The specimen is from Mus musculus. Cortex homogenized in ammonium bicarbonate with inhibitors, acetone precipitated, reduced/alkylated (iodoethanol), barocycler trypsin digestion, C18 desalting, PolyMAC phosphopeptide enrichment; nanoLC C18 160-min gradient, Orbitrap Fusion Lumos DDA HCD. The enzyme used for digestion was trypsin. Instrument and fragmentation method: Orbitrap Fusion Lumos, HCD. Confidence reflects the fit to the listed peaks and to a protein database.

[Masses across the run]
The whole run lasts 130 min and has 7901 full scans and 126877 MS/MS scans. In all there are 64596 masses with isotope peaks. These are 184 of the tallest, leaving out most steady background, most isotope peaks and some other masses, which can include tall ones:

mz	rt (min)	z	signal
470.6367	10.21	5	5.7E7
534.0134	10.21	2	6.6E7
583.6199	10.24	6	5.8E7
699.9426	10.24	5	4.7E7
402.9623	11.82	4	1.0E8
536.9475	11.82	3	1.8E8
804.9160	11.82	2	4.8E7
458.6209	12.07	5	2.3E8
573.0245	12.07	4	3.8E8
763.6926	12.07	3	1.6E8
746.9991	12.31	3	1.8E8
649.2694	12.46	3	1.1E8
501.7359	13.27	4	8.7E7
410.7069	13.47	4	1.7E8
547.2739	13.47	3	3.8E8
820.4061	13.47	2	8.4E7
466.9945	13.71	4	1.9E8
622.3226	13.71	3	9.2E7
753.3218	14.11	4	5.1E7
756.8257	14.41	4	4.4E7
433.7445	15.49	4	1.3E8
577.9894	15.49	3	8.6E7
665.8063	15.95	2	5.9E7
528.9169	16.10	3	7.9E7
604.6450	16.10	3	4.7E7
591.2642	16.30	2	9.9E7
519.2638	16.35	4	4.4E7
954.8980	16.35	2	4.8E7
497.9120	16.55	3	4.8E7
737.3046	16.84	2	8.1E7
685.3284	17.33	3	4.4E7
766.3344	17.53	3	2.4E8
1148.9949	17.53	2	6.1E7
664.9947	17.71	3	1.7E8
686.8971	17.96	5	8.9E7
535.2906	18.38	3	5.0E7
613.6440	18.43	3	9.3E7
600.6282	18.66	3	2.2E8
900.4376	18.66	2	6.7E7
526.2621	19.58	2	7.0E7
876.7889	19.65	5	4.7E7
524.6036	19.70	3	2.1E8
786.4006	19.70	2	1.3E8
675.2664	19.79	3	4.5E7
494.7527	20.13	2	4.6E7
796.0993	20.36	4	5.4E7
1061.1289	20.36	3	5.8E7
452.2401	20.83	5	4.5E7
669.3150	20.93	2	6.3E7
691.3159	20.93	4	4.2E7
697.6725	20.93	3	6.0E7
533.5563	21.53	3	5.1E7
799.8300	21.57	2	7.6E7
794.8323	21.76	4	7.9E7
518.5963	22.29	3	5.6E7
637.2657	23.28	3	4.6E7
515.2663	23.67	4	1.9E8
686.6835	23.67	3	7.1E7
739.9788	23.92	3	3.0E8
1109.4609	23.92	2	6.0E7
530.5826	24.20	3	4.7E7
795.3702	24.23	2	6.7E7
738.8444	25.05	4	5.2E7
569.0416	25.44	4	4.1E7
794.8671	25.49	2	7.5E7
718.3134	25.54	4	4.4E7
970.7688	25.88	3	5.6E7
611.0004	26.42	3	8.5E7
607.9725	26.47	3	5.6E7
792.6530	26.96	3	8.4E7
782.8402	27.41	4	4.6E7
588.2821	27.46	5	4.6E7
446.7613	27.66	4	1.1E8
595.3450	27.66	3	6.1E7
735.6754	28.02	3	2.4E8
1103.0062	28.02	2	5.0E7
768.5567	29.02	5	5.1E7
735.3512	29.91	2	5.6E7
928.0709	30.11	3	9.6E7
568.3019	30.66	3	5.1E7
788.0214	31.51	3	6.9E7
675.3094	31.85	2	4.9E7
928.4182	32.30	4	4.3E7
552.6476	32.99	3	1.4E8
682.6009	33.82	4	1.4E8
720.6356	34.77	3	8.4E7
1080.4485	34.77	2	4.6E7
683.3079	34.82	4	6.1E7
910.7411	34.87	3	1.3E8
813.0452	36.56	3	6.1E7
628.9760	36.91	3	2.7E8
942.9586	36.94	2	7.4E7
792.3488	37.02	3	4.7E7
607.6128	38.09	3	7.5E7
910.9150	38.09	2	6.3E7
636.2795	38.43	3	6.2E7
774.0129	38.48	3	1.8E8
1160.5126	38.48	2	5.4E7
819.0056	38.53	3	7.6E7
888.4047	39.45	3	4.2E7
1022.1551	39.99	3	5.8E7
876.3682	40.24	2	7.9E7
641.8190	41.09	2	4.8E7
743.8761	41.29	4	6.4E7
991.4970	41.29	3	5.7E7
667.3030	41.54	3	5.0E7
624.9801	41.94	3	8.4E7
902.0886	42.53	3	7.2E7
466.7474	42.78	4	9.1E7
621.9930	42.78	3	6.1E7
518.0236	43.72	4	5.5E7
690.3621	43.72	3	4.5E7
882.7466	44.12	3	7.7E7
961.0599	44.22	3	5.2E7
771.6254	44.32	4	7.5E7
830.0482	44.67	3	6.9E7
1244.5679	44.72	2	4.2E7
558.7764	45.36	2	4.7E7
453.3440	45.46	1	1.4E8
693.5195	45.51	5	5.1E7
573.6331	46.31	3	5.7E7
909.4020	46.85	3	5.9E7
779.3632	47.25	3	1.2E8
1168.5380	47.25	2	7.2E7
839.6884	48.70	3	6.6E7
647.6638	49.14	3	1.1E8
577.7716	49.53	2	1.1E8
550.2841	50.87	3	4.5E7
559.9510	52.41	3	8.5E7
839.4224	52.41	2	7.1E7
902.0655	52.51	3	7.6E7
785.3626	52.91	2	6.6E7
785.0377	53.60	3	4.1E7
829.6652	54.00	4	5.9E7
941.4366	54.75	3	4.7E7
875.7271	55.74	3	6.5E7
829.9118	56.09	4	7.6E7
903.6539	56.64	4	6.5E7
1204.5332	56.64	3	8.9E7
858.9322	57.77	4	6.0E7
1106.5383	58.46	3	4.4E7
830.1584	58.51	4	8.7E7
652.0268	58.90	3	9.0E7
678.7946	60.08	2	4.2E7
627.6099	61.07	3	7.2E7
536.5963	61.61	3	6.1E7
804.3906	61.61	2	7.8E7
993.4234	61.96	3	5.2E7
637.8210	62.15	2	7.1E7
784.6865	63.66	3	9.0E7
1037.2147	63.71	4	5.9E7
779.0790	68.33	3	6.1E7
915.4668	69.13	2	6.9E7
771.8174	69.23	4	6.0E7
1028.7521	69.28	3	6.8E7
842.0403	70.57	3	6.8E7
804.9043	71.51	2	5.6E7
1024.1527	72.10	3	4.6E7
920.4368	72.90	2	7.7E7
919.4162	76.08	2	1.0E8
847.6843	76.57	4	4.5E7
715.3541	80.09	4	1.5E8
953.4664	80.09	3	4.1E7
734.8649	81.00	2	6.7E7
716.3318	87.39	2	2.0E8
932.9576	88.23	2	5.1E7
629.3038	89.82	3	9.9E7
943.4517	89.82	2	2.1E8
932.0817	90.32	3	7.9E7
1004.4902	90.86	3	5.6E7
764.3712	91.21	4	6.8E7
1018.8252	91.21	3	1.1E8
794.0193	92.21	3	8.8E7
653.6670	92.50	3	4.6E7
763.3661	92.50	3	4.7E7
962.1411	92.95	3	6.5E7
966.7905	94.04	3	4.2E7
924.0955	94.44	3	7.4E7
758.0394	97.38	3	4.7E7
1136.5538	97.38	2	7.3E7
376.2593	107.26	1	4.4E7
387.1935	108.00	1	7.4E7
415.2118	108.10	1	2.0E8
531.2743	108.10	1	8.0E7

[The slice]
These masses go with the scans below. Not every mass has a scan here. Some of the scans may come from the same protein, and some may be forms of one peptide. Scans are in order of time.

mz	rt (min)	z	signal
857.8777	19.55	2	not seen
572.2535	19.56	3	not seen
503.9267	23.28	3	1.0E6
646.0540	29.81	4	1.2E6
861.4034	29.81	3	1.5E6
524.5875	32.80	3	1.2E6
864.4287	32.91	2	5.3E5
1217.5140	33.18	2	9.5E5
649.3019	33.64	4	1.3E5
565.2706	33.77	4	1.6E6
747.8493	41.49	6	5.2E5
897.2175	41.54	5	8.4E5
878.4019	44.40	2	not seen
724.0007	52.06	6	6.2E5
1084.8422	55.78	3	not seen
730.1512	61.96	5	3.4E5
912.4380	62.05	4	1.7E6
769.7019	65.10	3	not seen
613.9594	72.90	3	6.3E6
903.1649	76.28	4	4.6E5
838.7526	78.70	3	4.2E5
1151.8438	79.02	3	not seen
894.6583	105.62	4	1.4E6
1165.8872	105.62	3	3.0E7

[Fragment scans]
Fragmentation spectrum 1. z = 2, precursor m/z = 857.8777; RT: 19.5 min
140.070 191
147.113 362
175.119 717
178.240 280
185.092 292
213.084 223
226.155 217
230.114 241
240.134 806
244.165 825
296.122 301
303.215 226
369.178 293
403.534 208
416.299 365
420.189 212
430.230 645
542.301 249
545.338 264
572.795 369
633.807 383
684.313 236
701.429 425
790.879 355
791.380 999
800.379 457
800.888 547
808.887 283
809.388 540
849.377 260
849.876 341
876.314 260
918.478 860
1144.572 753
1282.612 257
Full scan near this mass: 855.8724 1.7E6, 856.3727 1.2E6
Fragment ions: y1 +R 175.119; y2 +K 303.215; y3 +I 416.299; y4 +E 545.338; y6 +GV 701.429; y8 +GC[+57.0215] 918.478; y10 +PE 1144.572; y10(2+) 572.795; b2 +QT 230.114; b2-NH3 213.084; p-H3PO4(2+) 808.887; p-NH3(2+) 849.377; p-H3PO4(2+) isotope 809.388; p-NH3(2+) isotope 849.876
ID: QTSSS[+79.9663]PEGC[+57.0215]GVEIKR [65%]; alternatively QTS[+79.9663]SSPEGC[+57.0215]GVEIKR [20%]; alternatively QTSS[+79.9663]SPEGC[+57.0215]GVEIKR [10%]
These differ only in where the modification sits.
From: DNA repair endonuclease XPF (Ercc4, Q9QZD4)

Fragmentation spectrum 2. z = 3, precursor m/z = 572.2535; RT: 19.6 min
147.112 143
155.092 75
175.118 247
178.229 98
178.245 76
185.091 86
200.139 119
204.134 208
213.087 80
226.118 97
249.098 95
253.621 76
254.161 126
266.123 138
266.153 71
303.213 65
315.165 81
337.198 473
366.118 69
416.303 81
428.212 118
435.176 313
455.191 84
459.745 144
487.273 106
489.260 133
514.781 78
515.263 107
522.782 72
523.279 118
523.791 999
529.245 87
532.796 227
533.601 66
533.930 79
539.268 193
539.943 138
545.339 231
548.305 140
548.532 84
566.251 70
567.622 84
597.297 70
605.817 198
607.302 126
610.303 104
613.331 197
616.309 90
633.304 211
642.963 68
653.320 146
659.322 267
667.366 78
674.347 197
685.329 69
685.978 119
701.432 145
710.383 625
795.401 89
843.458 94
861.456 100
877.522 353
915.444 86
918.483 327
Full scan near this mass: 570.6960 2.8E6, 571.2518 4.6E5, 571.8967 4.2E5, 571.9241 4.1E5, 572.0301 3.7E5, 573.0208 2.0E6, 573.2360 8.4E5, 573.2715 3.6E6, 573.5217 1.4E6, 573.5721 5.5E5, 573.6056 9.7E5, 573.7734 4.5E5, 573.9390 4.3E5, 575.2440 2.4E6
Fragment ions: y1 +R 175.118; y2 +K 303.213; y3 +I 416.303; y4 +E 545.339; y6 +GV 701.432; y7 +C[+57.0215] 861.456; y8 +G 918.483; y8(2+) 459.745; y3-NH3(2+) 200.139; y7-H2O 843.458; y9-H2O(2+) 515.263; y11-H3PO4(2+) 607.302; b2-NH3 213.087; p-H2O(3+) 566.251
ID: QTSSS[+79.9663]PEGC[+57.0215]GVEIKR [70%]; alternatively QTS[+79.9663]SSPEGC[+57.0215]GVEIKR [15%]; alternatively QTSS[+79.9663]SPEGC[+57.0215]GVEIKR [15%]
These differ only in where the modification sits.
From: DNA repair endonuclease XPF (Ercc4, Q9QZD4)

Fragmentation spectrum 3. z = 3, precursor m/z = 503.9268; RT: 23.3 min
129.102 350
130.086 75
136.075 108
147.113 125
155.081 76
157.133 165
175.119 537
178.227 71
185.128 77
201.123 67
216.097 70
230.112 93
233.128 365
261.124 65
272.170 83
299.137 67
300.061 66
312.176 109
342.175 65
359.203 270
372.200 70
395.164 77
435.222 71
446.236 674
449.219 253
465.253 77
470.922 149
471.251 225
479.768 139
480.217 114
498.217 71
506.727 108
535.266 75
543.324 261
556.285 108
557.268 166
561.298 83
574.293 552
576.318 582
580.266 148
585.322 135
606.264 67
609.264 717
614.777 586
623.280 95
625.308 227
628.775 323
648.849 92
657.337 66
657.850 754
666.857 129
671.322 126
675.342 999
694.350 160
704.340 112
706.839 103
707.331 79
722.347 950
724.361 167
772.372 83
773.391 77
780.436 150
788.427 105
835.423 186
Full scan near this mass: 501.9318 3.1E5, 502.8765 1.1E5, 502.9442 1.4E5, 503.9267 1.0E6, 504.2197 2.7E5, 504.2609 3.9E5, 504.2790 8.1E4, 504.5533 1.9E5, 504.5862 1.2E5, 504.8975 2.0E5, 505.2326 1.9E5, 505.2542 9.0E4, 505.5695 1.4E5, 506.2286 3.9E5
Fragment ions: y1 +R 175.119; y3 +PS 359.203; y4 +S 446.236; y5 +Q 574.293; y6 +T 675.342; y7 +I 788.427; b5 480.217; b6 +E 609.264; b7 +I 722.347; b8 +I 835.423; y3-NH3 342.175; y5-H2O 556.285; y5-NH3 557.268; y6-H2O 657.337; b7-H2O 704.340; a7 694.350; int QS 216.097; int TQ 230.112; int HGAE 395.164
ID: VDHGAEIITQSPSR [99%]
From: Microtubule-associated protein 2 (Map2, P20357)

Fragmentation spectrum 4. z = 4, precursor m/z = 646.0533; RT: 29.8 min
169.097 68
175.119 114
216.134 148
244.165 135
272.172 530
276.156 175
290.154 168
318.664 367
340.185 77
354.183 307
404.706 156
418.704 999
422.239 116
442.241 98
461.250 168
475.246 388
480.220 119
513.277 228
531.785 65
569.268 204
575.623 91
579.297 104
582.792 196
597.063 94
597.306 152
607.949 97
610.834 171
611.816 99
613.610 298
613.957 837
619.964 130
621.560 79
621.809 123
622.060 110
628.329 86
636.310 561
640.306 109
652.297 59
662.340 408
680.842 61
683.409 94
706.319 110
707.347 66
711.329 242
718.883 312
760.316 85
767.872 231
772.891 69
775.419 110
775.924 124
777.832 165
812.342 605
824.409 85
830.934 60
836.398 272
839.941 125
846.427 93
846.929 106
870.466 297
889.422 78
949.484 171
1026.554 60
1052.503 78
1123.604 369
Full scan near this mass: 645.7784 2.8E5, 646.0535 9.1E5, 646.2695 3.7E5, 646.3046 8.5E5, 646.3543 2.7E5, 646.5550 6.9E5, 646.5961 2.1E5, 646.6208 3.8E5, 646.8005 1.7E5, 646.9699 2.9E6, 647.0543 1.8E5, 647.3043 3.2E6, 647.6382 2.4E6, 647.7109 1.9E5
Fragment ions: y1 +R 175.119; y2 +P 272.172; y13(2+) 760.316; b4 442.241; b5 +H 579.297; b5(2+) 290.154; b6(2+) +G 318.664; b7(2+) +A 354.183; b8 +E 836.398; b8(2+) 418.704; b9 +I 949.484; b9(2+) 475.246; b10(2+) +I 531.785; y10-H3PO4(2+) 513.277; y13-H3PO4(2+) 711.329; y14-H3PO4(2+) 767.872; y15-H3PO4(2+) 824.409; b15-H3PO4(2+) 772.891; p-H3PO4(4+) 621.560; p-H3PO4(4+) isotope 621.809; p-H3PO4(4+) 2nd isotope 622.060
ID: ARVDHGAEIITQS[+79.9663]PSRSSVAS[+79.9663]PR [75%]; alternatively ARVDHGAEIIT[+79.9663]QSPSRSSVAS[+79.9663]PR [10%]
These differ only in where the modification sits.
From: Microtubule-associated protein 2 (Map2, P20357)

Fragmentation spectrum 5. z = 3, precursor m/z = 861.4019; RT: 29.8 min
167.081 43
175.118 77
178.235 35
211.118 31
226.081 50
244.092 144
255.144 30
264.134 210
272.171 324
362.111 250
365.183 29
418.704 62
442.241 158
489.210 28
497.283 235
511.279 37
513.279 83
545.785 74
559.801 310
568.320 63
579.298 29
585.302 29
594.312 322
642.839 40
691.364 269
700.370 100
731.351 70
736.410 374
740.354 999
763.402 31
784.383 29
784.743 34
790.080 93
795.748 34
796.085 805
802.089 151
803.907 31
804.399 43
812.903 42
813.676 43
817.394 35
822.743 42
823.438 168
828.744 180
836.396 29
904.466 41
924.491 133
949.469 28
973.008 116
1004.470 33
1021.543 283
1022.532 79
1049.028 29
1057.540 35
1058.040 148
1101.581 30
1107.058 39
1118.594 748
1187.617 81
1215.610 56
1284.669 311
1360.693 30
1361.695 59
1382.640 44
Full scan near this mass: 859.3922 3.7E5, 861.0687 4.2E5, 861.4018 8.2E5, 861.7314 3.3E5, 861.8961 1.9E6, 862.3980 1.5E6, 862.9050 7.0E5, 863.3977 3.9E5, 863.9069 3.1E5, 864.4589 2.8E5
Fragment ions: y1 +R 175.118; y2 +P 272.171; b4 442.241; b5 +H 579.298; b8 +GAE 836.396; b8(2+) 418.704; y2-NH3 255.144; y10-H3PO4(2+) 513.279; b2-NH3 211.118; b13-H3PO4 1360.693; b13-H3PO4 isotope 1361.695
ID: ARVDHGAEIITQS[+79.9663]PSRSSVAS[+79.9663]PR as its M+1 isotope [55%]; alternatively ARVDHGAEIIT[+79.9663]QSPSRSSVAS[+79.9663]PR as its M+1 isotope [10%]; alternatively ARVDHGAEIITQS[+79.9663]PSRSS[+79.9663]VASPR as its M+1 isotope [5%]; alternatively ARVDHGAEIITQS[+79.9663]PSRS[+79.9663]SVASPR as its M+1 isotope [5%]
These differ only in where the modification sits.
From: Microtubule-associated protein 2 (Map2, P20357), if the peptide is right

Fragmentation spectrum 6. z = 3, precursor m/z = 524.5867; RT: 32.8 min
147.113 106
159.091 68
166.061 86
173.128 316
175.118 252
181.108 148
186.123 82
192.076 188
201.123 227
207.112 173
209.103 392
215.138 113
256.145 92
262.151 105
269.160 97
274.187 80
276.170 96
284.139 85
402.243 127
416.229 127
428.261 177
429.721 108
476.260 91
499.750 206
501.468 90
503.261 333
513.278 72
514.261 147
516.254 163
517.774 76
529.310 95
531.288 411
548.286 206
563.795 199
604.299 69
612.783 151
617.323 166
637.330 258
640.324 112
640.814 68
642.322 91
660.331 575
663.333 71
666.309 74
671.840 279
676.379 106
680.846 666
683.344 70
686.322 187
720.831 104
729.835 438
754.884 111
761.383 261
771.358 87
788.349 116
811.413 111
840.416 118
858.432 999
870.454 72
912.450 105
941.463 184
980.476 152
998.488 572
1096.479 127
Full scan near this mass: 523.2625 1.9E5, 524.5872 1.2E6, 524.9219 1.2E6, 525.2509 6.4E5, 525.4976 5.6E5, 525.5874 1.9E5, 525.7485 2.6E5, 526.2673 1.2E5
Fragment ions: y1 +R 175.118; y2 +V 274.187; y3 +Q 402.243; y4 +E 531.288; y5 +E 660.331; y6 +T 761.383; y7 +P 858.432; y7(2+) 429.721; y9 +GT[+79.9663] 1096.479; y10(2+) +K 612.783; y11(2+) +F 686.322; y12(2+) +S 729.835; b2 +IS 201.123; y4-H2O 513.278; y4-NH3 514.261; y5-H2O 642.322; y7-H2O 840.416; y8-H3PO4 941.463; y9-H3PO4 998.488; y9-H3PO4(2+) 499.750; y10-H3PO4(2+) 563.795; y11-H3PO4(2+) 637.330; y12-H3PO4(2+) 680.846; y12-H2O(2+) 720.831; a2 173.128; int KG 186.123; int FK 276.170
ID: ISFKGT[+79.9663]PTEEQVR [99%]
From: RasGAP-activating-like protein 1 (Rasal1, Q9Z268)

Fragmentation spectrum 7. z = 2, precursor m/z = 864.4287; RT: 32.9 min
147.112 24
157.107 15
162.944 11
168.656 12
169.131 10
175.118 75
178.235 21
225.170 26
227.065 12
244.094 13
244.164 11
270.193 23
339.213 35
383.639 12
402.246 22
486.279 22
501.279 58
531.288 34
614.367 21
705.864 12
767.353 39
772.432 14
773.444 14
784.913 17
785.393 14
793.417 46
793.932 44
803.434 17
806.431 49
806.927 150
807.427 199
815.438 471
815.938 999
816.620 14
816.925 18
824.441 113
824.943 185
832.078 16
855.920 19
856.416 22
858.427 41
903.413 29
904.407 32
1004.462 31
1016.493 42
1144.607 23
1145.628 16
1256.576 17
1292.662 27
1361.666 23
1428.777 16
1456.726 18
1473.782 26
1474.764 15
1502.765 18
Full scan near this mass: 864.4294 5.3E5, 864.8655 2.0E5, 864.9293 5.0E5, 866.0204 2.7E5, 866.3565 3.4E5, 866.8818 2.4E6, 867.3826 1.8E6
Relative to scan 6, the neutral mass is about 156.10 Da heavier. The peaks in common include scan 6's y1, y3, y4 and y7.
Fragment ions: y1 +R 175.118; y3 +QV 402.246; y4 +E 531.288; y7 +PTE 858.427; y9 +GT 1016.493; y10 +K 1144.607; b2 +RI 270.193; y1-H2O 157.107; y13-H3PO4 1473.782; b3-H3PO4 339.213; b4-H3PO4 486.279; b5-H3PO4 614.367; b7-H3PO4 772.432; p-H3PO4(2+) 815.438; p-NH3(2+) 855.920; p-NH3(2+) isotope 856.416
ID: RIS[+79.9663]FKGTPTEEQVR [99%]
From: RasGAP-activating-like protein 1 (Rasal1, Q9Z268)

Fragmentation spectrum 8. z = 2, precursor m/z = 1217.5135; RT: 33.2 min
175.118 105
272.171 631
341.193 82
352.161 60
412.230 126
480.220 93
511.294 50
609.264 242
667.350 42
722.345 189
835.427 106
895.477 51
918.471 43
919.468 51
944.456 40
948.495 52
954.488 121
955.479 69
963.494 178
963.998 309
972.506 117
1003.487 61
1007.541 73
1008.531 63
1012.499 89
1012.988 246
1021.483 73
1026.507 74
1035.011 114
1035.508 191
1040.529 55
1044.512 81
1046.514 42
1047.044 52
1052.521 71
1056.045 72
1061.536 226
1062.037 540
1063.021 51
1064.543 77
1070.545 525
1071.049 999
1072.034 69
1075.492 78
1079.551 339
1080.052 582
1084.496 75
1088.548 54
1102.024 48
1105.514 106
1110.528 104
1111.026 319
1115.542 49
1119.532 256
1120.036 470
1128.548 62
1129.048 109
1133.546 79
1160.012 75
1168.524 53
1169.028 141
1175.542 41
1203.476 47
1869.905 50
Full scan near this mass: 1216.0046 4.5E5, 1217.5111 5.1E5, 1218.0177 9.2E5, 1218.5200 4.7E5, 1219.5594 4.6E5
Fragment ions: y1 +R 175.118; y2 +P 272.171; y10 1203.476; b3 +VDH 352.161; b5 +GA 480.220; b6 +E 609.264; b7 +I 722.345; b8 +I 835.427; b10 +TQ 1064.543; y3-H3PO4 341.193; y4-H3PO4 412.230; y5-H3PO4 511.294; y10-H3PO4 1105.514; b9-H2O 918.471; b10-H2O 1046.514; b11-H3PO4 1133.546; p-H3PO4(2+) 1168.524; p-H3PO4(2+) isotope 1169.028
ID: VDHGAEIITQS[+79.9663]PSRSS[+79.9663]VAS[+79.9663]PR [35%]; alternatively VDHGAEIITQS[+79.9663]PS[+79.9663]RSSVAS[+79.9663]PR [35%]; alternatively VDHGAEIITQS[+79.9663]PSRS[+79.9663]SVAS[+79.9663]PR [25%]
These differ only in where the modification sits.
From: Microtubule-associated protein 2 (Map2, P20357)

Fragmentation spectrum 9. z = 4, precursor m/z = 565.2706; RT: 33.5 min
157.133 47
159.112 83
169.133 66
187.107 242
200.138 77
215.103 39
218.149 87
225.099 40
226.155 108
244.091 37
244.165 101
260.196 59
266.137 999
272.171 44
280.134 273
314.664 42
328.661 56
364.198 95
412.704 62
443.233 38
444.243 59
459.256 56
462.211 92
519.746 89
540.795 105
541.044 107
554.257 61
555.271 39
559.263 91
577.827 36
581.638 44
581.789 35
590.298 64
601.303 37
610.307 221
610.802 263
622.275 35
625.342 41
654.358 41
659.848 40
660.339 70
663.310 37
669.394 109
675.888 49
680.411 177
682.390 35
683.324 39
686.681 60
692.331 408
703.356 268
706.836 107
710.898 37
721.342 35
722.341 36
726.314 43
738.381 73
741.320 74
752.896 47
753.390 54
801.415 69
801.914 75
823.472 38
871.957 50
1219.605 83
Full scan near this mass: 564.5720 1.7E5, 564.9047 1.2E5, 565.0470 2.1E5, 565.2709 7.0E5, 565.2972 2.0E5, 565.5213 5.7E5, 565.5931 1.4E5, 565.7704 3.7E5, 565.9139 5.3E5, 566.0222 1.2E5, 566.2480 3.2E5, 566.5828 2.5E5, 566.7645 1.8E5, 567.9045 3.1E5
Fragment ions: y2 +LK 260.196; y6 680.411; y10(2+) 581.789; y11 +G 1219.605; y11(2+) 610.307; y12(2+) +V 659.848; y13(2+) +S 703.356; y14(2+) +V 752.896; y15(2+) +P 801.415; b2 +HS 225.099; y11-H2O(2+) 601.303; b5-H3PO4 462.211; b6-H3PO4 559.263; b6-H3PO4(2+) 280.134; b7-H3PO4(2+) 328.661; y15(2+) isotope 801.914
ID: HSAPS[+79.9663]PPVSVGSEEHPHSVLK [95%]
From: Purine-rich element-binding protein gamma (Purg, Q8R4E6)

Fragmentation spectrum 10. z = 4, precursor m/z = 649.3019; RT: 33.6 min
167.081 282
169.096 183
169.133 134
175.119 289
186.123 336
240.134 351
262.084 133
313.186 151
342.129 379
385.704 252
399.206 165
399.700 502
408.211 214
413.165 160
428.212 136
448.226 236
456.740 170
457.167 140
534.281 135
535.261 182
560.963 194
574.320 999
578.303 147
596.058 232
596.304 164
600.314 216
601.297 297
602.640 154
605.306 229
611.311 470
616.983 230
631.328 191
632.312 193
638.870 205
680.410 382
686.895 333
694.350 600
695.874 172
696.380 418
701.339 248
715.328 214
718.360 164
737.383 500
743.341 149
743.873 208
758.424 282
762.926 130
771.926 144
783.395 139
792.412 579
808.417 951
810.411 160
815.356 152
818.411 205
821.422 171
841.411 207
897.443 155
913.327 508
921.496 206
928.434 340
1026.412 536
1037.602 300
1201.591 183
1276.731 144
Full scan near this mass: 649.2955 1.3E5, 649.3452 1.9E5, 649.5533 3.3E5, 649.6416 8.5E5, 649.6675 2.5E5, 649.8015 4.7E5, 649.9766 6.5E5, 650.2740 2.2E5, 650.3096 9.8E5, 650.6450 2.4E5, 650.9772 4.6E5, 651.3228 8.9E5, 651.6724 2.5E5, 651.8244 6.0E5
Fragment ions: y6 680.410; y13(2+) 743.341; y15(2+) +PV 841.411; y11-H3PO4 1201.591; y11-H3PO4(2+) 601.297; y13-H3PO4(2+) 694.350; y14-H3PO4(2+) 743.873; y15-H3PO4(2+) 792.412; b2-NH3 240.134; b5-H2O 534.281; b5-NH3 535.261; b6-H2O 631.328; b6-NH3 632.312; b7-H3PO4 718.360; b8-H3PO4(2+) 408.211; b9-H3PO4(2+) 456.740
ID: QKHSAPS[+79.9663]PPVSVGS[+79.9663]EEHPHSVLK [80%]; alternatively QKHSAPS[+79.9663]PPVS[+79.9663]VGSEEHPHSVLK [5%]
These differ only in where the modification sits.
From: Purine-rich element-binding protein gamma (Purg, Q8R4E6)

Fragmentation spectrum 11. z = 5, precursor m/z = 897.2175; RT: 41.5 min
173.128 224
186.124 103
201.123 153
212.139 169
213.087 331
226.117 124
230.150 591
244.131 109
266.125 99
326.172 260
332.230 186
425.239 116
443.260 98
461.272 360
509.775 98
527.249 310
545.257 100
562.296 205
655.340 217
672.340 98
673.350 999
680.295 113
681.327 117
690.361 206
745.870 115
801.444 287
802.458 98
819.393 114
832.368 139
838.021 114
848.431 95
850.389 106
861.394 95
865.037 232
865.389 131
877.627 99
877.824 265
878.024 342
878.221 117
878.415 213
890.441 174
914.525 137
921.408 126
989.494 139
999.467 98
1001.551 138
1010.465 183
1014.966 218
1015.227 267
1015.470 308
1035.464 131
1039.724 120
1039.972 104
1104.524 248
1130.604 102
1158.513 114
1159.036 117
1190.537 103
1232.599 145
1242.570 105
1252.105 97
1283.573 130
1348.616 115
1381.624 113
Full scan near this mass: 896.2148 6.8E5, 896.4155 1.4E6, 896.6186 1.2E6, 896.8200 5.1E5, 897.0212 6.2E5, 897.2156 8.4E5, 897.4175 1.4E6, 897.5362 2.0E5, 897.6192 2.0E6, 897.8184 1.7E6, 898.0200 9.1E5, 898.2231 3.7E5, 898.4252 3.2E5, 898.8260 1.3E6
Fragment ions: y3 +GKK 332.230; y4 +E 461.272; y6 +PD 673.350; y7 +K 801.444; y8 +L 914.525; y9 +S 1001.551; y10 +E 1130.604; b2 +VT 201.123; b27(3+) 1035.464; y4-H2O 443.260; y6-H2O 655.340; y12-NH3(2+) 681.327; y23-H3PO4(2+) 1283.573; a2 173.128; p-H3PO4(5+) 877.627; int PDL 326.172; int PDLV 425.239; int PDEGK 527.249; int PDLVH 562.296; int PDLVHQ 690.361; p-H3PO4(5+) isotope 877.824; p-H3PO4(5+) 2nd isotope 878.024; p-H3PO4(5+) 3rd isotope 878.221
ID: VTKPDLVHQEAVDKEESYESSGEHES[+79.9663]LTM[+15.9949]ESLKPDEGKK [20%]; alternatively VTKPDLVHQEAVDKEES[+79.9663]YESSGEHESLTM[+15.9949]ESLKPDEGKK [20%]; alternatively VTKPDLVHQEAVDKEESYES[+79.9663]SGEHESLTM[+15.9949]ESLKPDEGKK [20%]; alternatively VTKPDLVHQEAVDKEESYESS[+79.9663]GEHESLTM[+15.9949]ESLKPDEGKK [15%]
These differ only in where the modification sits.
From: Microtubule-associated protein 2 (Map2, P20357), if the peptide is right

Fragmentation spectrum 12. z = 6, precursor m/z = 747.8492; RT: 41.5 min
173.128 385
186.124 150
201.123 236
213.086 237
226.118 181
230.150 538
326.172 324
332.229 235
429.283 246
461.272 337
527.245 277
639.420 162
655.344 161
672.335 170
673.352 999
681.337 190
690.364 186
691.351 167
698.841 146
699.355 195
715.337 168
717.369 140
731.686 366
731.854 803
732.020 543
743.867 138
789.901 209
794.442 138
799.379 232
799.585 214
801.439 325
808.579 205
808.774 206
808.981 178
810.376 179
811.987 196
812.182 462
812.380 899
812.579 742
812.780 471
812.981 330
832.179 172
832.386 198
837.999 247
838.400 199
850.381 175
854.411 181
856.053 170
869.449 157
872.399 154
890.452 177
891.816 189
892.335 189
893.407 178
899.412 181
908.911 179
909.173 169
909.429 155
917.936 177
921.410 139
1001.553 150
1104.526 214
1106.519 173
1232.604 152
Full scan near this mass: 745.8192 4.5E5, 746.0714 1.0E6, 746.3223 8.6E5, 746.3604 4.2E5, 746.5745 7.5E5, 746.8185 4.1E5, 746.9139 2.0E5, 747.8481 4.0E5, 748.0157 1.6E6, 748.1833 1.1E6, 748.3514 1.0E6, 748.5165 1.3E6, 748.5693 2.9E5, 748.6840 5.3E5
Fragment ions: y3 +GKK 332.229; y4 +E 461.272; y6 +PD 673.352; y7 +K 801.439; y9 +SL 1001.553; y14(2+) 789.901; y15(2+) +E 854.411; b2 +VT 201.123; y6-H2O 655.344; y12-NH3(2+) 681.337; a2 173.128; int PDL 326.172; int PDEGK 527.245
ID: VTKPDLVHQEAVDKEESY[+79.9663]ESSGEHESLTM[+15.9949]ESLKPDEGKK [30%]; alternatively VTKPDLVHQEAVDKEES[+79.9663]YESSGEHESLTM[+15.9949]ESLKPDEGKK [10%]; alternatively VTKPDLVHQEAVDKEESYES[+79.9663]SGEHESLTM[+15.9949]ESLKPDEGKK [10%]; alternatively VTKPDLVHQEAVDKEESYESS[+79.9663]GEHESLTM[+15.9949]ESLKPDEGKK [5%]
These differ only in where the modification sits.
From: Microtubule-associated protein 2 (Map2, P20357), if the peptide is right

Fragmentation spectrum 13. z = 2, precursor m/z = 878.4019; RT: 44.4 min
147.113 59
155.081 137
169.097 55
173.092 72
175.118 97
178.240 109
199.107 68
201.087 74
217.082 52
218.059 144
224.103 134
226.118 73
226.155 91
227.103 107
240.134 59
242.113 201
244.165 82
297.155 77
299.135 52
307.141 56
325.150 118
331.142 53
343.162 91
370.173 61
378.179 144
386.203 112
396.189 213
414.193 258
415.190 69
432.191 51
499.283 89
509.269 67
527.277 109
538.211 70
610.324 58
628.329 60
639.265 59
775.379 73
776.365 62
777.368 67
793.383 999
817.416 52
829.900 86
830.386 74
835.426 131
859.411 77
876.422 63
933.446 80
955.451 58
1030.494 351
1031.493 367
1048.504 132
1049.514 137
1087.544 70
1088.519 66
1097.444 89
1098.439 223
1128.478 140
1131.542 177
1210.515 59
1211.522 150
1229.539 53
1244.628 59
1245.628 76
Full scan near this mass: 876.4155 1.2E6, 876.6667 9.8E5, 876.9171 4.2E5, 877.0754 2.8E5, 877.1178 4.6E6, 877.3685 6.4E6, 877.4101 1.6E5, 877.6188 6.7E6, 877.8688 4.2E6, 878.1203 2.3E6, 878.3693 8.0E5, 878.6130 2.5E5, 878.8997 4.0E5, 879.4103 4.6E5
Fragment ions: y1 +R 175.118; y7 793.383; y10 +PGT[+79.9663] 1128.478; y11 +T 1229.539; b2 +PG 155.081; b3 +S 242.113; b4 +T 343.162; b5 +A 414.193; b6 +I 527.277; b7 +T 628.329; y7-H2O 775.379; y7-NH3 776.365; y8-H3PO4 876.422; y9-H3PO4 933.446; y10-H3PO4 1030.494; y11-H3PO4 1131.542; y11-H2O 1211.522; y12-H3PO4 1244.628; b3-H2O 224.103; b4-H2O 325.150; b5-H2O 396.189; b6-H2O 509.269; b7-H2O 610.324; a5 386.203; a6 499.283; int TA 173.092; int TP 199.107; y10-H3PO4 isotope 1031.493; y12-H3PO4 isotope 1245.628
ID: PGSTAITPGT[+79.9663]PPSYSSR [98%]
From: Microtubule-associated protein 2 (Map2, P20357)

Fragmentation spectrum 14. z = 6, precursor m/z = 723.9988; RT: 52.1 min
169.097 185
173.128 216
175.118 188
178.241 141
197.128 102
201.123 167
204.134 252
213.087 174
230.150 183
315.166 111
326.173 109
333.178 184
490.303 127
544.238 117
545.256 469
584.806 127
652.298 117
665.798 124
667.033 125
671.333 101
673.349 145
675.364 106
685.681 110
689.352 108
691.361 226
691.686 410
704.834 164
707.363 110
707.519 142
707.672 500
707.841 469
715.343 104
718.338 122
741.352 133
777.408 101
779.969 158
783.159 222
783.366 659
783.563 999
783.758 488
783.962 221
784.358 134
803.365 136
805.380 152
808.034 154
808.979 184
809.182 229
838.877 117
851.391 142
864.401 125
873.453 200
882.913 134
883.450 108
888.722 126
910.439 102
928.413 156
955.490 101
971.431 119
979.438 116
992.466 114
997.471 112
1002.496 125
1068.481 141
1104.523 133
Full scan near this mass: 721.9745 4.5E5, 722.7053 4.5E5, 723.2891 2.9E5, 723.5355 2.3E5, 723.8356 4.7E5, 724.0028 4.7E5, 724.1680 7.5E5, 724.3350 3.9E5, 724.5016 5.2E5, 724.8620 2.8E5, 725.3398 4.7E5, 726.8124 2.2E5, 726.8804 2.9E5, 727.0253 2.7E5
Fragment ions: y2 +GK 204.134; y3 +E 333.178; y5 +PD 545.256; y6 +K 673.349; y8 +SL 873.453; y9 +E 1002.496; b2 +VT 201.123; y3-H2O 315.166; a2 173.128
ID: VTKPDLVHQEAVDKEESY[+79.9663]ESSGEHESLTMESLKPDEGK as its M+1 isotope [25%]; alternatively VTKPDLVHQEAVDKEES[+79.9663]YESSGEHESLTMESLKPDEGK as its M+1 isotope [10%]; alternatively VTKPDLVHQEAVDKEESYESSGEHES[+79.9663]LTMESLKPDEGK as its M+1 isotope [5%]; alternatively VTKPDLVHQEAVDKEESYES[+79.9663]SGEHESLTMESLKPDEGK as its M+1 isotope [5%]
These differ only in where the modification sits.
From: Microtubule-associated protein 2 (Map2, P20357), if the peptide is right

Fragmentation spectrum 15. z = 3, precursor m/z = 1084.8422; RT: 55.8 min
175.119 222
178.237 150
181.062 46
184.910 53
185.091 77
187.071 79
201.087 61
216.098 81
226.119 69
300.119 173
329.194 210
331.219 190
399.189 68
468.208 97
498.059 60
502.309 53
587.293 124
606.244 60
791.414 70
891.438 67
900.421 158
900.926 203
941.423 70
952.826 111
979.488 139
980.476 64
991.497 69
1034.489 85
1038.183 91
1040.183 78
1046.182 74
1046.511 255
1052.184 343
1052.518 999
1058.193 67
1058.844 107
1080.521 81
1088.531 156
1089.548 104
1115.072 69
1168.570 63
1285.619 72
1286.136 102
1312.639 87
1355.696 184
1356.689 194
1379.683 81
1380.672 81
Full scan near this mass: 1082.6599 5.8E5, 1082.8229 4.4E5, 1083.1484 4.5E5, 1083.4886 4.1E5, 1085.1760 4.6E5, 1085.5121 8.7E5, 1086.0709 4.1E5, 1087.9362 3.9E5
Fragment ions: y1 +R 175.119; y2 +R 331.219; y16(2+) 900.421; b2 +[+42.0106]-AA 185.091; b3 +D 300.119; b4 +V 399.189; b9 979.488; b11(2+) +PP 587.293; y11-NH3 1285.619; y20-H3PO4(2+) 1088.531; b5-H2O 468.208; b13-H3PO4 1355.696; b15-H3PO4(2+) 791.414; b17-H3PO4(2+) 891.438; b19-H3PO4(2+) 991.497; p-H3PO4(3+) 1052.184; y16(2+) isotope 900.926; p-H3PO4(3+) isotope 1052.518; b13-H3PO4 isotope 1356.689
ID: [+42.0106]-AADVSVTHRPPLS[+79.9663]PEAEAEAETPETVDRR [90%]
From: Ribonucleoprotein PTB-binding 1 (Raver1, Q9CW46)

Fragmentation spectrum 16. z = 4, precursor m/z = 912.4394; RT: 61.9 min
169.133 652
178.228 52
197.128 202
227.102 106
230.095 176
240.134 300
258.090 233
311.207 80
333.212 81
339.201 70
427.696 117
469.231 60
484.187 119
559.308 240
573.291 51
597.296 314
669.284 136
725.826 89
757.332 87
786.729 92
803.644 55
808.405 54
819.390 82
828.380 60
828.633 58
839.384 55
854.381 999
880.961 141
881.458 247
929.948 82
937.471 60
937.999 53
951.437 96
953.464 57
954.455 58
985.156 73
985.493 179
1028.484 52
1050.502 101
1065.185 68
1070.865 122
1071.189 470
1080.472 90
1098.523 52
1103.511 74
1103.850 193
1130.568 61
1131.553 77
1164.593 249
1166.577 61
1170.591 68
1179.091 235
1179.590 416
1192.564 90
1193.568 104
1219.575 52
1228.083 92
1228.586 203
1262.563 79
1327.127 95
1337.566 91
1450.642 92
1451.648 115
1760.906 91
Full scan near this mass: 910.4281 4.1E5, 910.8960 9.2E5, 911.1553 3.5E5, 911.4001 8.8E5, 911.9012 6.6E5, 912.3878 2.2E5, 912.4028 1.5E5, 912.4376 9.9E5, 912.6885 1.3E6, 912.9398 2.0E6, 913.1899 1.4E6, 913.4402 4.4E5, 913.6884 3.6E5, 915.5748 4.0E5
Fragment ions: y3 +SVK 333.212; y5 +PE 559.308; y11 1262.563; y16(2+) 929.948; y21(2+) 1228.083; y28(3+) 1103.511; b3 +AAP 240.134; b4 +V 339.201; b11 1192.564; y11-H3PO4 1164.593; y16-H3PO4 1760.906; y16-H3PO4(2+) 880.961; y20-H3PO4(2+) 1130.568; y21-H3PO4(2+) 1179.091; y21-NH3(2+) 1219.575; a4 311.207; int ELPE 469.231; int PC[+57.0215]PE 484.187; int PERVD 597.296; y16-H3PO4(2+) isotope 881.458; y28(3+) isotope 1103.850; y21-H3PO4(2+) isotope 1179.590; b11 isotope 1193.568; y21(2+) isotope 1228.586
ID: AAPVPC[+57.0215]PERVDPPC[+57.0215]ELPELEKPERGPS[+79.9663]PESVK [90%]
From: Chromosome alignment-maintaining phosphoprotein 1 (Champ1, Q8K327)

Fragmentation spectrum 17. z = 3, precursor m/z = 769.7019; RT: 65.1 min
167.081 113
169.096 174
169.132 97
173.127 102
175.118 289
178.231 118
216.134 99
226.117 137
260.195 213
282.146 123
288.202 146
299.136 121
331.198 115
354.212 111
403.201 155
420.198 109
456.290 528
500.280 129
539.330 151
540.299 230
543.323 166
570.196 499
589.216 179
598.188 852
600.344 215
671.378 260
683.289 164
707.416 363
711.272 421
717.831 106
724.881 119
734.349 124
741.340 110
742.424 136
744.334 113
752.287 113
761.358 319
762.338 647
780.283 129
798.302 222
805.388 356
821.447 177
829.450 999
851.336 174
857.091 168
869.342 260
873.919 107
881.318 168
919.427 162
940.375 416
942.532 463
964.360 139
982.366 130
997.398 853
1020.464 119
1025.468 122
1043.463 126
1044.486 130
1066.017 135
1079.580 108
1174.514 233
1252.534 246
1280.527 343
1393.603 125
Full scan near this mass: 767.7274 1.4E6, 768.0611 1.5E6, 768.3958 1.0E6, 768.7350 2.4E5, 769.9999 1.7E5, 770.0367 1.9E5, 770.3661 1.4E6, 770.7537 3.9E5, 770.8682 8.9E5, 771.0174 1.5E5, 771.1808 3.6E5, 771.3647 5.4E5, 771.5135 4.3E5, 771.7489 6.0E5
Fragment ions: y1 +R 175.118; y4 +PLA 456.290; y7 +PAT[+79.9663] 805.388; y7(2+) 403.201; y8 +N 919.427; y9 +T 1020.464; b2 +KS 216.134; b7 762.338; b10 +PPS 1043.463; b11 +M 1174.514; y5-H3PO4 539.330; y7-H3PO4 707.416; y7-H3PO4(2+) 354.212; y8-H3PO4 821.447; b7-H2O 744.334; b10-H2O 1025.468; a7 734.349
ID: KSDC[+57.0215]TGLPPSMLTNPAT[+79.9663]PLAR [90%]
From: PiggyBac transposable element-derived protein 5 (Pgbd5, D3YZI9)

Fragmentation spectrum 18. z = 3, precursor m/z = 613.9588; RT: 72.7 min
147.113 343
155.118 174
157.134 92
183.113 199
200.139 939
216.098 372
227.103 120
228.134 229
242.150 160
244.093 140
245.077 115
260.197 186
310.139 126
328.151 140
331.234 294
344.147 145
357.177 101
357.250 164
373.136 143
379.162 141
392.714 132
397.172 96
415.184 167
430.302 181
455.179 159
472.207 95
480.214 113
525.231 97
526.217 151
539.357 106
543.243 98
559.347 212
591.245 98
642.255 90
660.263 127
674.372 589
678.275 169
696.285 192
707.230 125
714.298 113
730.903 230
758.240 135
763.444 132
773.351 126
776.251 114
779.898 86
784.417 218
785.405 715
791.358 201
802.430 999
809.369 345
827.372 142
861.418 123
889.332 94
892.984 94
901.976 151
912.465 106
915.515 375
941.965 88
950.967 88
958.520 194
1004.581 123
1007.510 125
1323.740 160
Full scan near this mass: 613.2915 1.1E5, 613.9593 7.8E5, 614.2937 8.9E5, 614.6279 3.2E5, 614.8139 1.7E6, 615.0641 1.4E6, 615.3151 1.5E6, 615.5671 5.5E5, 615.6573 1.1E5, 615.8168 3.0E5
Fragment ions: y1 +K 147.113; y2 +L 260.197; y3 +A 331.234; y4 +V 430.302; y5 +E 559.347; y6 +D 674.372; y7 +Q 802.430; y8 +I 915.515; y7-H2O 784.417; y7-NH3 785.405; y7-H2O(2+) 392.714; b4-H3PO4 397.172; b5-H3PO4 526.217; b6-H2O 707.230; b7-H3PO4 714.298; b8-H3PO4 827.372; int PET-H2O 310.139; int PET 328.151; int DEV 344.147; int IQD 357.177; int QDE 373.136; int PETS 415.184; int QDEV 472.207
ID: ETS[+79.9663]PETSLIQDEVALK [80%]; alternatively ET[+79.9663]SPETSLIQDEVALK [15%]
These differ only in where the modification sits.
From: Microtubule-associated protein 2 (Map2, P20357)

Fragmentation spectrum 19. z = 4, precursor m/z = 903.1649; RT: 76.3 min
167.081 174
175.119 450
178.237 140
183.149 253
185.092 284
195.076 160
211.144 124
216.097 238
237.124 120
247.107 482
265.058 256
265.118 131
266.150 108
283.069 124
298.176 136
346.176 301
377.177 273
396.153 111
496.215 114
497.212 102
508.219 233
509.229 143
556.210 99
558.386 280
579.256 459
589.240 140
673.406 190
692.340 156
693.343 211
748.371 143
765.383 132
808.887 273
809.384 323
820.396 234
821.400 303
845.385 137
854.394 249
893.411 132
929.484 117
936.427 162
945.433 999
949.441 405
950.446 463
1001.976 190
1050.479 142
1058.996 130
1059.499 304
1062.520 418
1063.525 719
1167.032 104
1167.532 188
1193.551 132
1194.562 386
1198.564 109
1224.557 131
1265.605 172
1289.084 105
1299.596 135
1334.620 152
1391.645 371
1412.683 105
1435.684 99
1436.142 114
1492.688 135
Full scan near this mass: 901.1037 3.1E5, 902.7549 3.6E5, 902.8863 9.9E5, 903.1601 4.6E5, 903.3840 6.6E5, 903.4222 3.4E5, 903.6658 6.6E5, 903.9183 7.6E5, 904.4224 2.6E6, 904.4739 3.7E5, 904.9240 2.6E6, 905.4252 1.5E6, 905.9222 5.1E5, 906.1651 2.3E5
Fragment ions: y1 +R 175.119; y4 +KVR 558.386; y5 +D 673.406; y11(2+) 693.343; y14(2+) +SGS 808.887; y17(2+) +SGE 945.433; y18(2+) +L 1001.976; y19(2+) +N 1058.996; y21(2+) +SE 1167.032; y22(2+) +D 1224.557; y28(3+) 1050.479; b2 +YT 265.118; y8-NH3 929.484; y16-NH3(2+) 893.411; y17-H2O(2+) 936.427; b2-H2O 247.107; b3-H2O 346.176; a2 237.124; int TVP 298.176; int PS[+79.9663]PVQ 589.240; y14(2+) isotope 809.384; y19(2+) isotope 1059.499; y21(2+) isotope 1167.532
ID: YTVPLPS[+79.9663]PVQDSENLSGESGSFYEGTDDKVRR [85%]
From: Microtubule-associated protein 2 (Map2, P20357)

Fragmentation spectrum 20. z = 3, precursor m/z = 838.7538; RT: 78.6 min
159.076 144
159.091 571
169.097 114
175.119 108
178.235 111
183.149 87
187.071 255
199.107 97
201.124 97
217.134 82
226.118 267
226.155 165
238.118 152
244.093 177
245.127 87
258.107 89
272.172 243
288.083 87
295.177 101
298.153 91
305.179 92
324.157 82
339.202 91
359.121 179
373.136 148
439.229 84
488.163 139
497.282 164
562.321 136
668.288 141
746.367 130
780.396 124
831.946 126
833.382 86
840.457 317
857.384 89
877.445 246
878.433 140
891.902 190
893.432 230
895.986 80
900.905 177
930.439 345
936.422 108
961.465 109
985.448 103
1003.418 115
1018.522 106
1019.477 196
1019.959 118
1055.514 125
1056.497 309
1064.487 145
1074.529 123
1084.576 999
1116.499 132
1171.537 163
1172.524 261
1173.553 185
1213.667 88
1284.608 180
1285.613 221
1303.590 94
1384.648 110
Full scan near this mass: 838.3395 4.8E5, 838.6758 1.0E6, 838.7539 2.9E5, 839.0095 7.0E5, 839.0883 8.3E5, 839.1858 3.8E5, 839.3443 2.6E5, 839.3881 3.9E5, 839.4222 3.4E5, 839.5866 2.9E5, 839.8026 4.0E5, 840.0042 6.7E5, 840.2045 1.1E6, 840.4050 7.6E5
Fragment ions: y1 +R 175.119; y2 +P 272.172; y8 840.457; y10 +PF 1084.576; b2 +KP 226.155; b9 1003.418; b10 +L 1116.499; b3-H3PO4 295.177; b10-H3PO4 1018.522; imm(W) 159.091
ID: KPS[+79.9663]PAESPELWKPFPAIASEPR [70%]; alternatively KPSPAES[+79.9663]PELWKPFPAIASEPR [20%]
These differ only in where the modification sits.
From: Chromosome alignment-maintaining phosphoprotein 1 (Champ1, Q8K327)

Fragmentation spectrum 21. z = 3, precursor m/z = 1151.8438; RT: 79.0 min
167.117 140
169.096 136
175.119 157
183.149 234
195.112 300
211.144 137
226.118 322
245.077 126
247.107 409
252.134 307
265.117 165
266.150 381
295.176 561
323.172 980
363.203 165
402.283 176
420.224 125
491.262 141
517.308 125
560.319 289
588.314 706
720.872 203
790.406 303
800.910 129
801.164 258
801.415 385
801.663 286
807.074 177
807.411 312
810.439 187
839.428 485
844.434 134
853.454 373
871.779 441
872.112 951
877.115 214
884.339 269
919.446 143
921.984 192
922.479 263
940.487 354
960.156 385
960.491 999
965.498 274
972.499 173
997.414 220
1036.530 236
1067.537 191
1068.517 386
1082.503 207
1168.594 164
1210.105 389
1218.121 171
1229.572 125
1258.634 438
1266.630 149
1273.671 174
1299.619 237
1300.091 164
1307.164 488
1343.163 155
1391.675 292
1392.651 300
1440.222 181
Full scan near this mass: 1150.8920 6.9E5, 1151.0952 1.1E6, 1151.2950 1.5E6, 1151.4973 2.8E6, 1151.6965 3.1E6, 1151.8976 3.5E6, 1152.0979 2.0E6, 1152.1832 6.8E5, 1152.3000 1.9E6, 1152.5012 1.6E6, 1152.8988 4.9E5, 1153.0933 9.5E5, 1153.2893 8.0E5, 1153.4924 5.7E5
Fragment ions: y1 +R 175.119; y3 +KV 402.283; y4 +D 517.308; y7 +GTD 790.406; y8 +E 919.446; y9 +Y 1082.503; y10 +F 1229.572; b2 +YT 265.117; b2-H2O 247.107; b12-H2O 1266.630
ID: YTVPLPSPVQDSENLSGES[+79.9663]GSFYEGTDDKVR [30%]; alternatively YTVPLPSPVQDSENLS[+79.9663]GESGSFYEGTDDKVR [20%]; alternatively YTVPLPSPVQDSENLSGESGS[+79.9663]FYEGTDDKVR [20%]; alternatively YTVPLPS[+79.9663]PVQDSENLSGESGSFYEGTDDKVR [15%]
These differ only in where the modification sits.
From: Microtubule-associated protein 2 (Map2, P20357)

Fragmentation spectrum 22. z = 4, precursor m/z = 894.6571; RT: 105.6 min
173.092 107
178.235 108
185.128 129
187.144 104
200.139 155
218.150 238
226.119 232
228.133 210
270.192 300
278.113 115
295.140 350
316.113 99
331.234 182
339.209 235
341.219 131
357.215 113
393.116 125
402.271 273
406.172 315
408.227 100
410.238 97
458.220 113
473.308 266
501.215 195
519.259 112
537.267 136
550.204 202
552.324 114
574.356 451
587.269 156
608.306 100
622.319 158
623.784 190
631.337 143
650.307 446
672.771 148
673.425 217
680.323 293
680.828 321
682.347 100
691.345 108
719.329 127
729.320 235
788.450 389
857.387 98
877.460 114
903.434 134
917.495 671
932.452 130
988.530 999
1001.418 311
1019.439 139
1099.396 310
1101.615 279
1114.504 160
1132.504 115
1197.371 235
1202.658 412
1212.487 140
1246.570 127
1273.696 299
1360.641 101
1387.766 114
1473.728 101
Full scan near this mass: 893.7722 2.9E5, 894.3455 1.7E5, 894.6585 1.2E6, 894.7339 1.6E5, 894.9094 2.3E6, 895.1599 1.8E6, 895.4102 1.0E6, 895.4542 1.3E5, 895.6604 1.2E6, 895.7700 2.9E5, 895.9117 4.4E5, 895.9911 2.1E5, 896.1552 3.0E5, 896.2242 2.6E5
Fragment ions: y2 +AK 218.150; y3 +L 331.234; y4 +A 402.271; y5 +A 473.308; y6 +T 574.356; y7 +V 673.425; y8 +D 788.450; y9 +E 917.495; y10 +A 988.530; y11 +L 1101.615; y12 +T 1202.658; y13 +A 1273.696; b2 +RL 270.192; b5 +S[+79.9663]NV 650.307; y2-H2O 200.139; b5-H3PO4 552.324; b6-H3PO4 719.329; b10-H2O 1197.371; b12-H3PO4(2+) 672.771; b13-H3PO4(2+) 729.320; int AT 173.092; int LA 185.128; int PQ 226.119; int IN 228.133; int AED 316.113; int INL 341.219; int ATLA 357.215; int S[+79.9663]PQ 393.116; int PQLA 410.238
ID: RLS[+79.9663]NVS[+79.9663]S[+79.9663]SGSINLLES[+79.9663]PQLATLAEDVTAALAK [35%]; alternatively RLS[+79.9663]NVS[+79.9663]SS[+79.9663]GSINLLES[+79.9663]PQLATLAEDVTAALAK [30%]; alternatively RLS[+79.9663]NVSS[+79.9663]S[+79.9663]GSINLLES[+79.9663]PQLATLAEDVTAALAK [10%]; alternatively RLS[+79.9663]NVS[+79.9663]SSGS[+79.9663]INLLES[+79.9663]PQLATLAEDVTAALAK [10%]
These differ only in where the modification sits.
From: Microtubule-associated protein 2 (Map2, P20357)

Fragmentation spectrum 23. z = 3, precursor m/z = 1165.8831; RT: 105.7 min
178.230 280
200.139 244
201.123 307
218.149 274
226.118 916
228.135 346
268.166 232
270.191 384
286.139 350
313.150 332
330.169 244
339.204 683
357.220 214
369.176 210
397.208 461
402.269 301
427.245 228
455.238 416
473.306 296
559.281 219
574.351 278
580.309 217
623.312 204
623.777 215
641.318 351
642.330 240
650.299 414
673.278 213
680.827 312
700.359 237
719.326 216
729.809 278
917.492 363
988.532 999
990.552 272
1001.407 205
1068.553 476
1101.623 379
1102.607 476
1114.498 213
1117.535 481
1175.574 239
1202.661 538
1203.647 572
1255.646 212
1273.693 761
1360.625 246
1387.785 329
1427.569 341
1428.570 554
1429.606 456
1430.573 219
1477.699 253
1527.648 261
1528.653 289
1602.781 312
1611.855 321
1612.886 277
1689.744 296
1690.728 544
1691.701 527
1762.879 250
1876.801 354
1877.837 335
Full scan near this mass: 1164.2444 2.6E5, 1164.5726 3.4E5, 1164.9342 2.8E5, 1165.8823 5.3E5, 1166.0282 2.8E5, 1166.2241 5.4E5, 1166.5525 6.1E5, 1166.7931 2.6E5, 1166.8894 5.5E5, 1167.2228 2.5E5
Fragment ions: y2 +AK 218.149; y4 +AL 402.269; y5 +A 473.306; y6 +T 574.351; y9 +EDV 917.492; y10 +A 988.532; y11 +L 1101.623; y12 +T 1202.661; y13 +A 1273.693; b2 +RL 270.191; b5 +S[+79.9663]NV 650.299; y2-H2O 200.139; y2-NH3 201.123; b6-H3PO4 719.326; b13-NH3(2+) 729.809; int PQL 339.204
ID: RLS[+79.9663]NVS[+79.9663]SSGSINLLES[+79.9663]PQLATLAEDVTAALAK [20%]; alternatively RLS[+79.9663]NVSSSGS[+79.9663]INLLES[+79.9663]PQLATLAEDVTAALAK [20%]; alternatively RLS[+79.9663]NVSSS[+79.9663]GSINLLES[+79.9663]PQLATLAEDVTAALAK [10%]; alternatively RLS[+79.9663]NVSS[+79.9663]SGSINLLES[+79.9663]PQLATLAEDVTAALAK [5%]
These differ only in where the modification sits.
From: Microtubule-associated protein 2 (Map2, P20357), if the peptide is right

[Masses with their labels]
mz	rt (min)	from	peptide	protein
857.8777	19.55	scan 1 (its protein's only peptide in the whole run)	QTSSS[+79.9663]PEGC[+57.0215]GVEIKR (site uncertain)	Ercc4 (rests on one peptide)
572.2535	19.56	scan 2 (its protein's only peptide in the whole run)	QTSSS[+79.9663]PEGC[+57.0215]GVEIKR (site uncertain)	Ercc4 (rests on one peptide)
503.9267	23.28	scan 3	VDHGAEIITQSPSR	Map2
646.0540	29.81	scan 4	ARVDHGAEIITQS[+79.9663]PSRSSVAS[+79.9663]PR (site uncertain)	Map2
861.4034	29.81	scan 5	ARVDHGAEIITQS[+79.9663]PSRSSVAS[+79.9663]PR as its M+1 isotope (uncertain)	Map2, if the peptide is right
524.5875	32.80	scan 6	ISFKGT[+79.9663]PTEEQVR	Rasal1
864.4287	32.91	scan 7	RIS[+79.9663]FKGTPTEEQVR	Rasal1
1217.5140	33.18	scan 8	VDHGAEIITQS[+79.9663]PSRSS[+79.9663]VAS[+79.9663]PR (site uncertain)	Map2
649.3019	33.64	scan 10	QKHSAPS[+79.9663]PPVSVGS[+79.9663]EEHPHSVLK (site uncertain)	Purg
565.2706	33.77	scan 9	HSAPS[+79.9663]PPVSVGSEEHPHSVLK	Purg
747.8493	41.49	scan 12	VTKPDLVHQEAVDKEESY[+79.9663]ESSGEHESLTM[+15.9949]ESLKPDEGKK (only a guess)	Map2, if the peptide is right
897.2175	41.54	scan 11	VTKPDLVHQEAVDKEESYESSGEHES[+79.9663]LTM[+15.9949]ESLKPDEGKK (only a guess)	Map2, if the peptide is right
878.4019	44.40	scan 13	PGSTAITPGT[+79.9663]PPSYSSR	Map2
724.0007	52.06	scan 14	VTKPDLVHQEAVDKEESY[+79.9663]ESSGEHESLTMESLKPDEGK as its M+1 isotope (only a guess)	Map2, if the peptide is right
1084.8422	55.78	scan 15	[+42.0106]-AADVSVTHRPPLS[+79.9663]PEAEAEAETPETVDRR	Raver1
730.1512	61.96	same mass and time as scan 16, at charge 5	AAPVPC[+57.0215]PERVDPPC[+57.0215]ELPELEKPERGPS[+79.9663]PESVK	Champ1
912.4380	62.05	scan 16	AAPVPC[+57.0215]PERVDPPC[+57.0215]ELPELEKPERGPS[+79.9663]PESVK	Champ1
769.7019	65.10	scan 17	KSDC[+57.0215]TGLPPSMLTNPAT[+79.9663]PLAR	Pgbd5
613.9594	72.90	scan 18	ETS[+79.9663]PETSLIQDEVALK (site uncertain)	Map2
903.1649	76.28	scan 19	YTVPLPS[+79.9663]PVQDSENLSGESGSFYEGTDDKVRR	Map2
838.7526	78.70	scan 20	KPS[+79.9663]PAESPELWKPFPAIASEPR (site uncertain)	Champ1
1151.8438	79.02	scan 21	YTVPLPSPVQDSENLSGES[+79.9663]GSFYEGTDDKVR (site uncertain)	Map2
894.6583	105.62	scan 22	RLS[+79.9663]NVS[+79.9663]S[+79.9663]SGSINLLES[+79.9663]PQLATLAEDVTAALAK (site uncertain)	Map2
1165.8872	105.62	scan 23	RLS[+79.9663]NVS[+79.9663]SSGSINLLES[+79.9663]PQLATLAEDVTAALAK (only a guess)	Map2, if the peptide is right

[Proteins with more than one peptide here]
- Scans 3, 4, 8, 13, 18, 19, 21 and 22: 8 peptides of Microtubule-associated protein 2 (Map2, P20357). These scans cover residues 877-908, 1159-1174, 1600-1616 and 1771-1825 of its 1828 residues. Scans 5, 11, 12, 14 and 23 may belong here too.
- Scans 6 and 7: 2 peptides of RasGAP-activating-like protein 1 (Rasal1, Q9Z268). These scans cover residues 394-407 of its 799 residues.
- Scans 9 and 10: 2 peptides of Purine-rich element-binding protein gamma (Purg, Q8R4E6). These scans cover residues 153-175 of its 350 residues.
- Scans 16 and 20: 2 peptides of Chromosome alignment-maintaining phosphoprotein 1 (Champ1, Q8K327). These scans cover residues 178-209 and 270-291 of its 802 residues.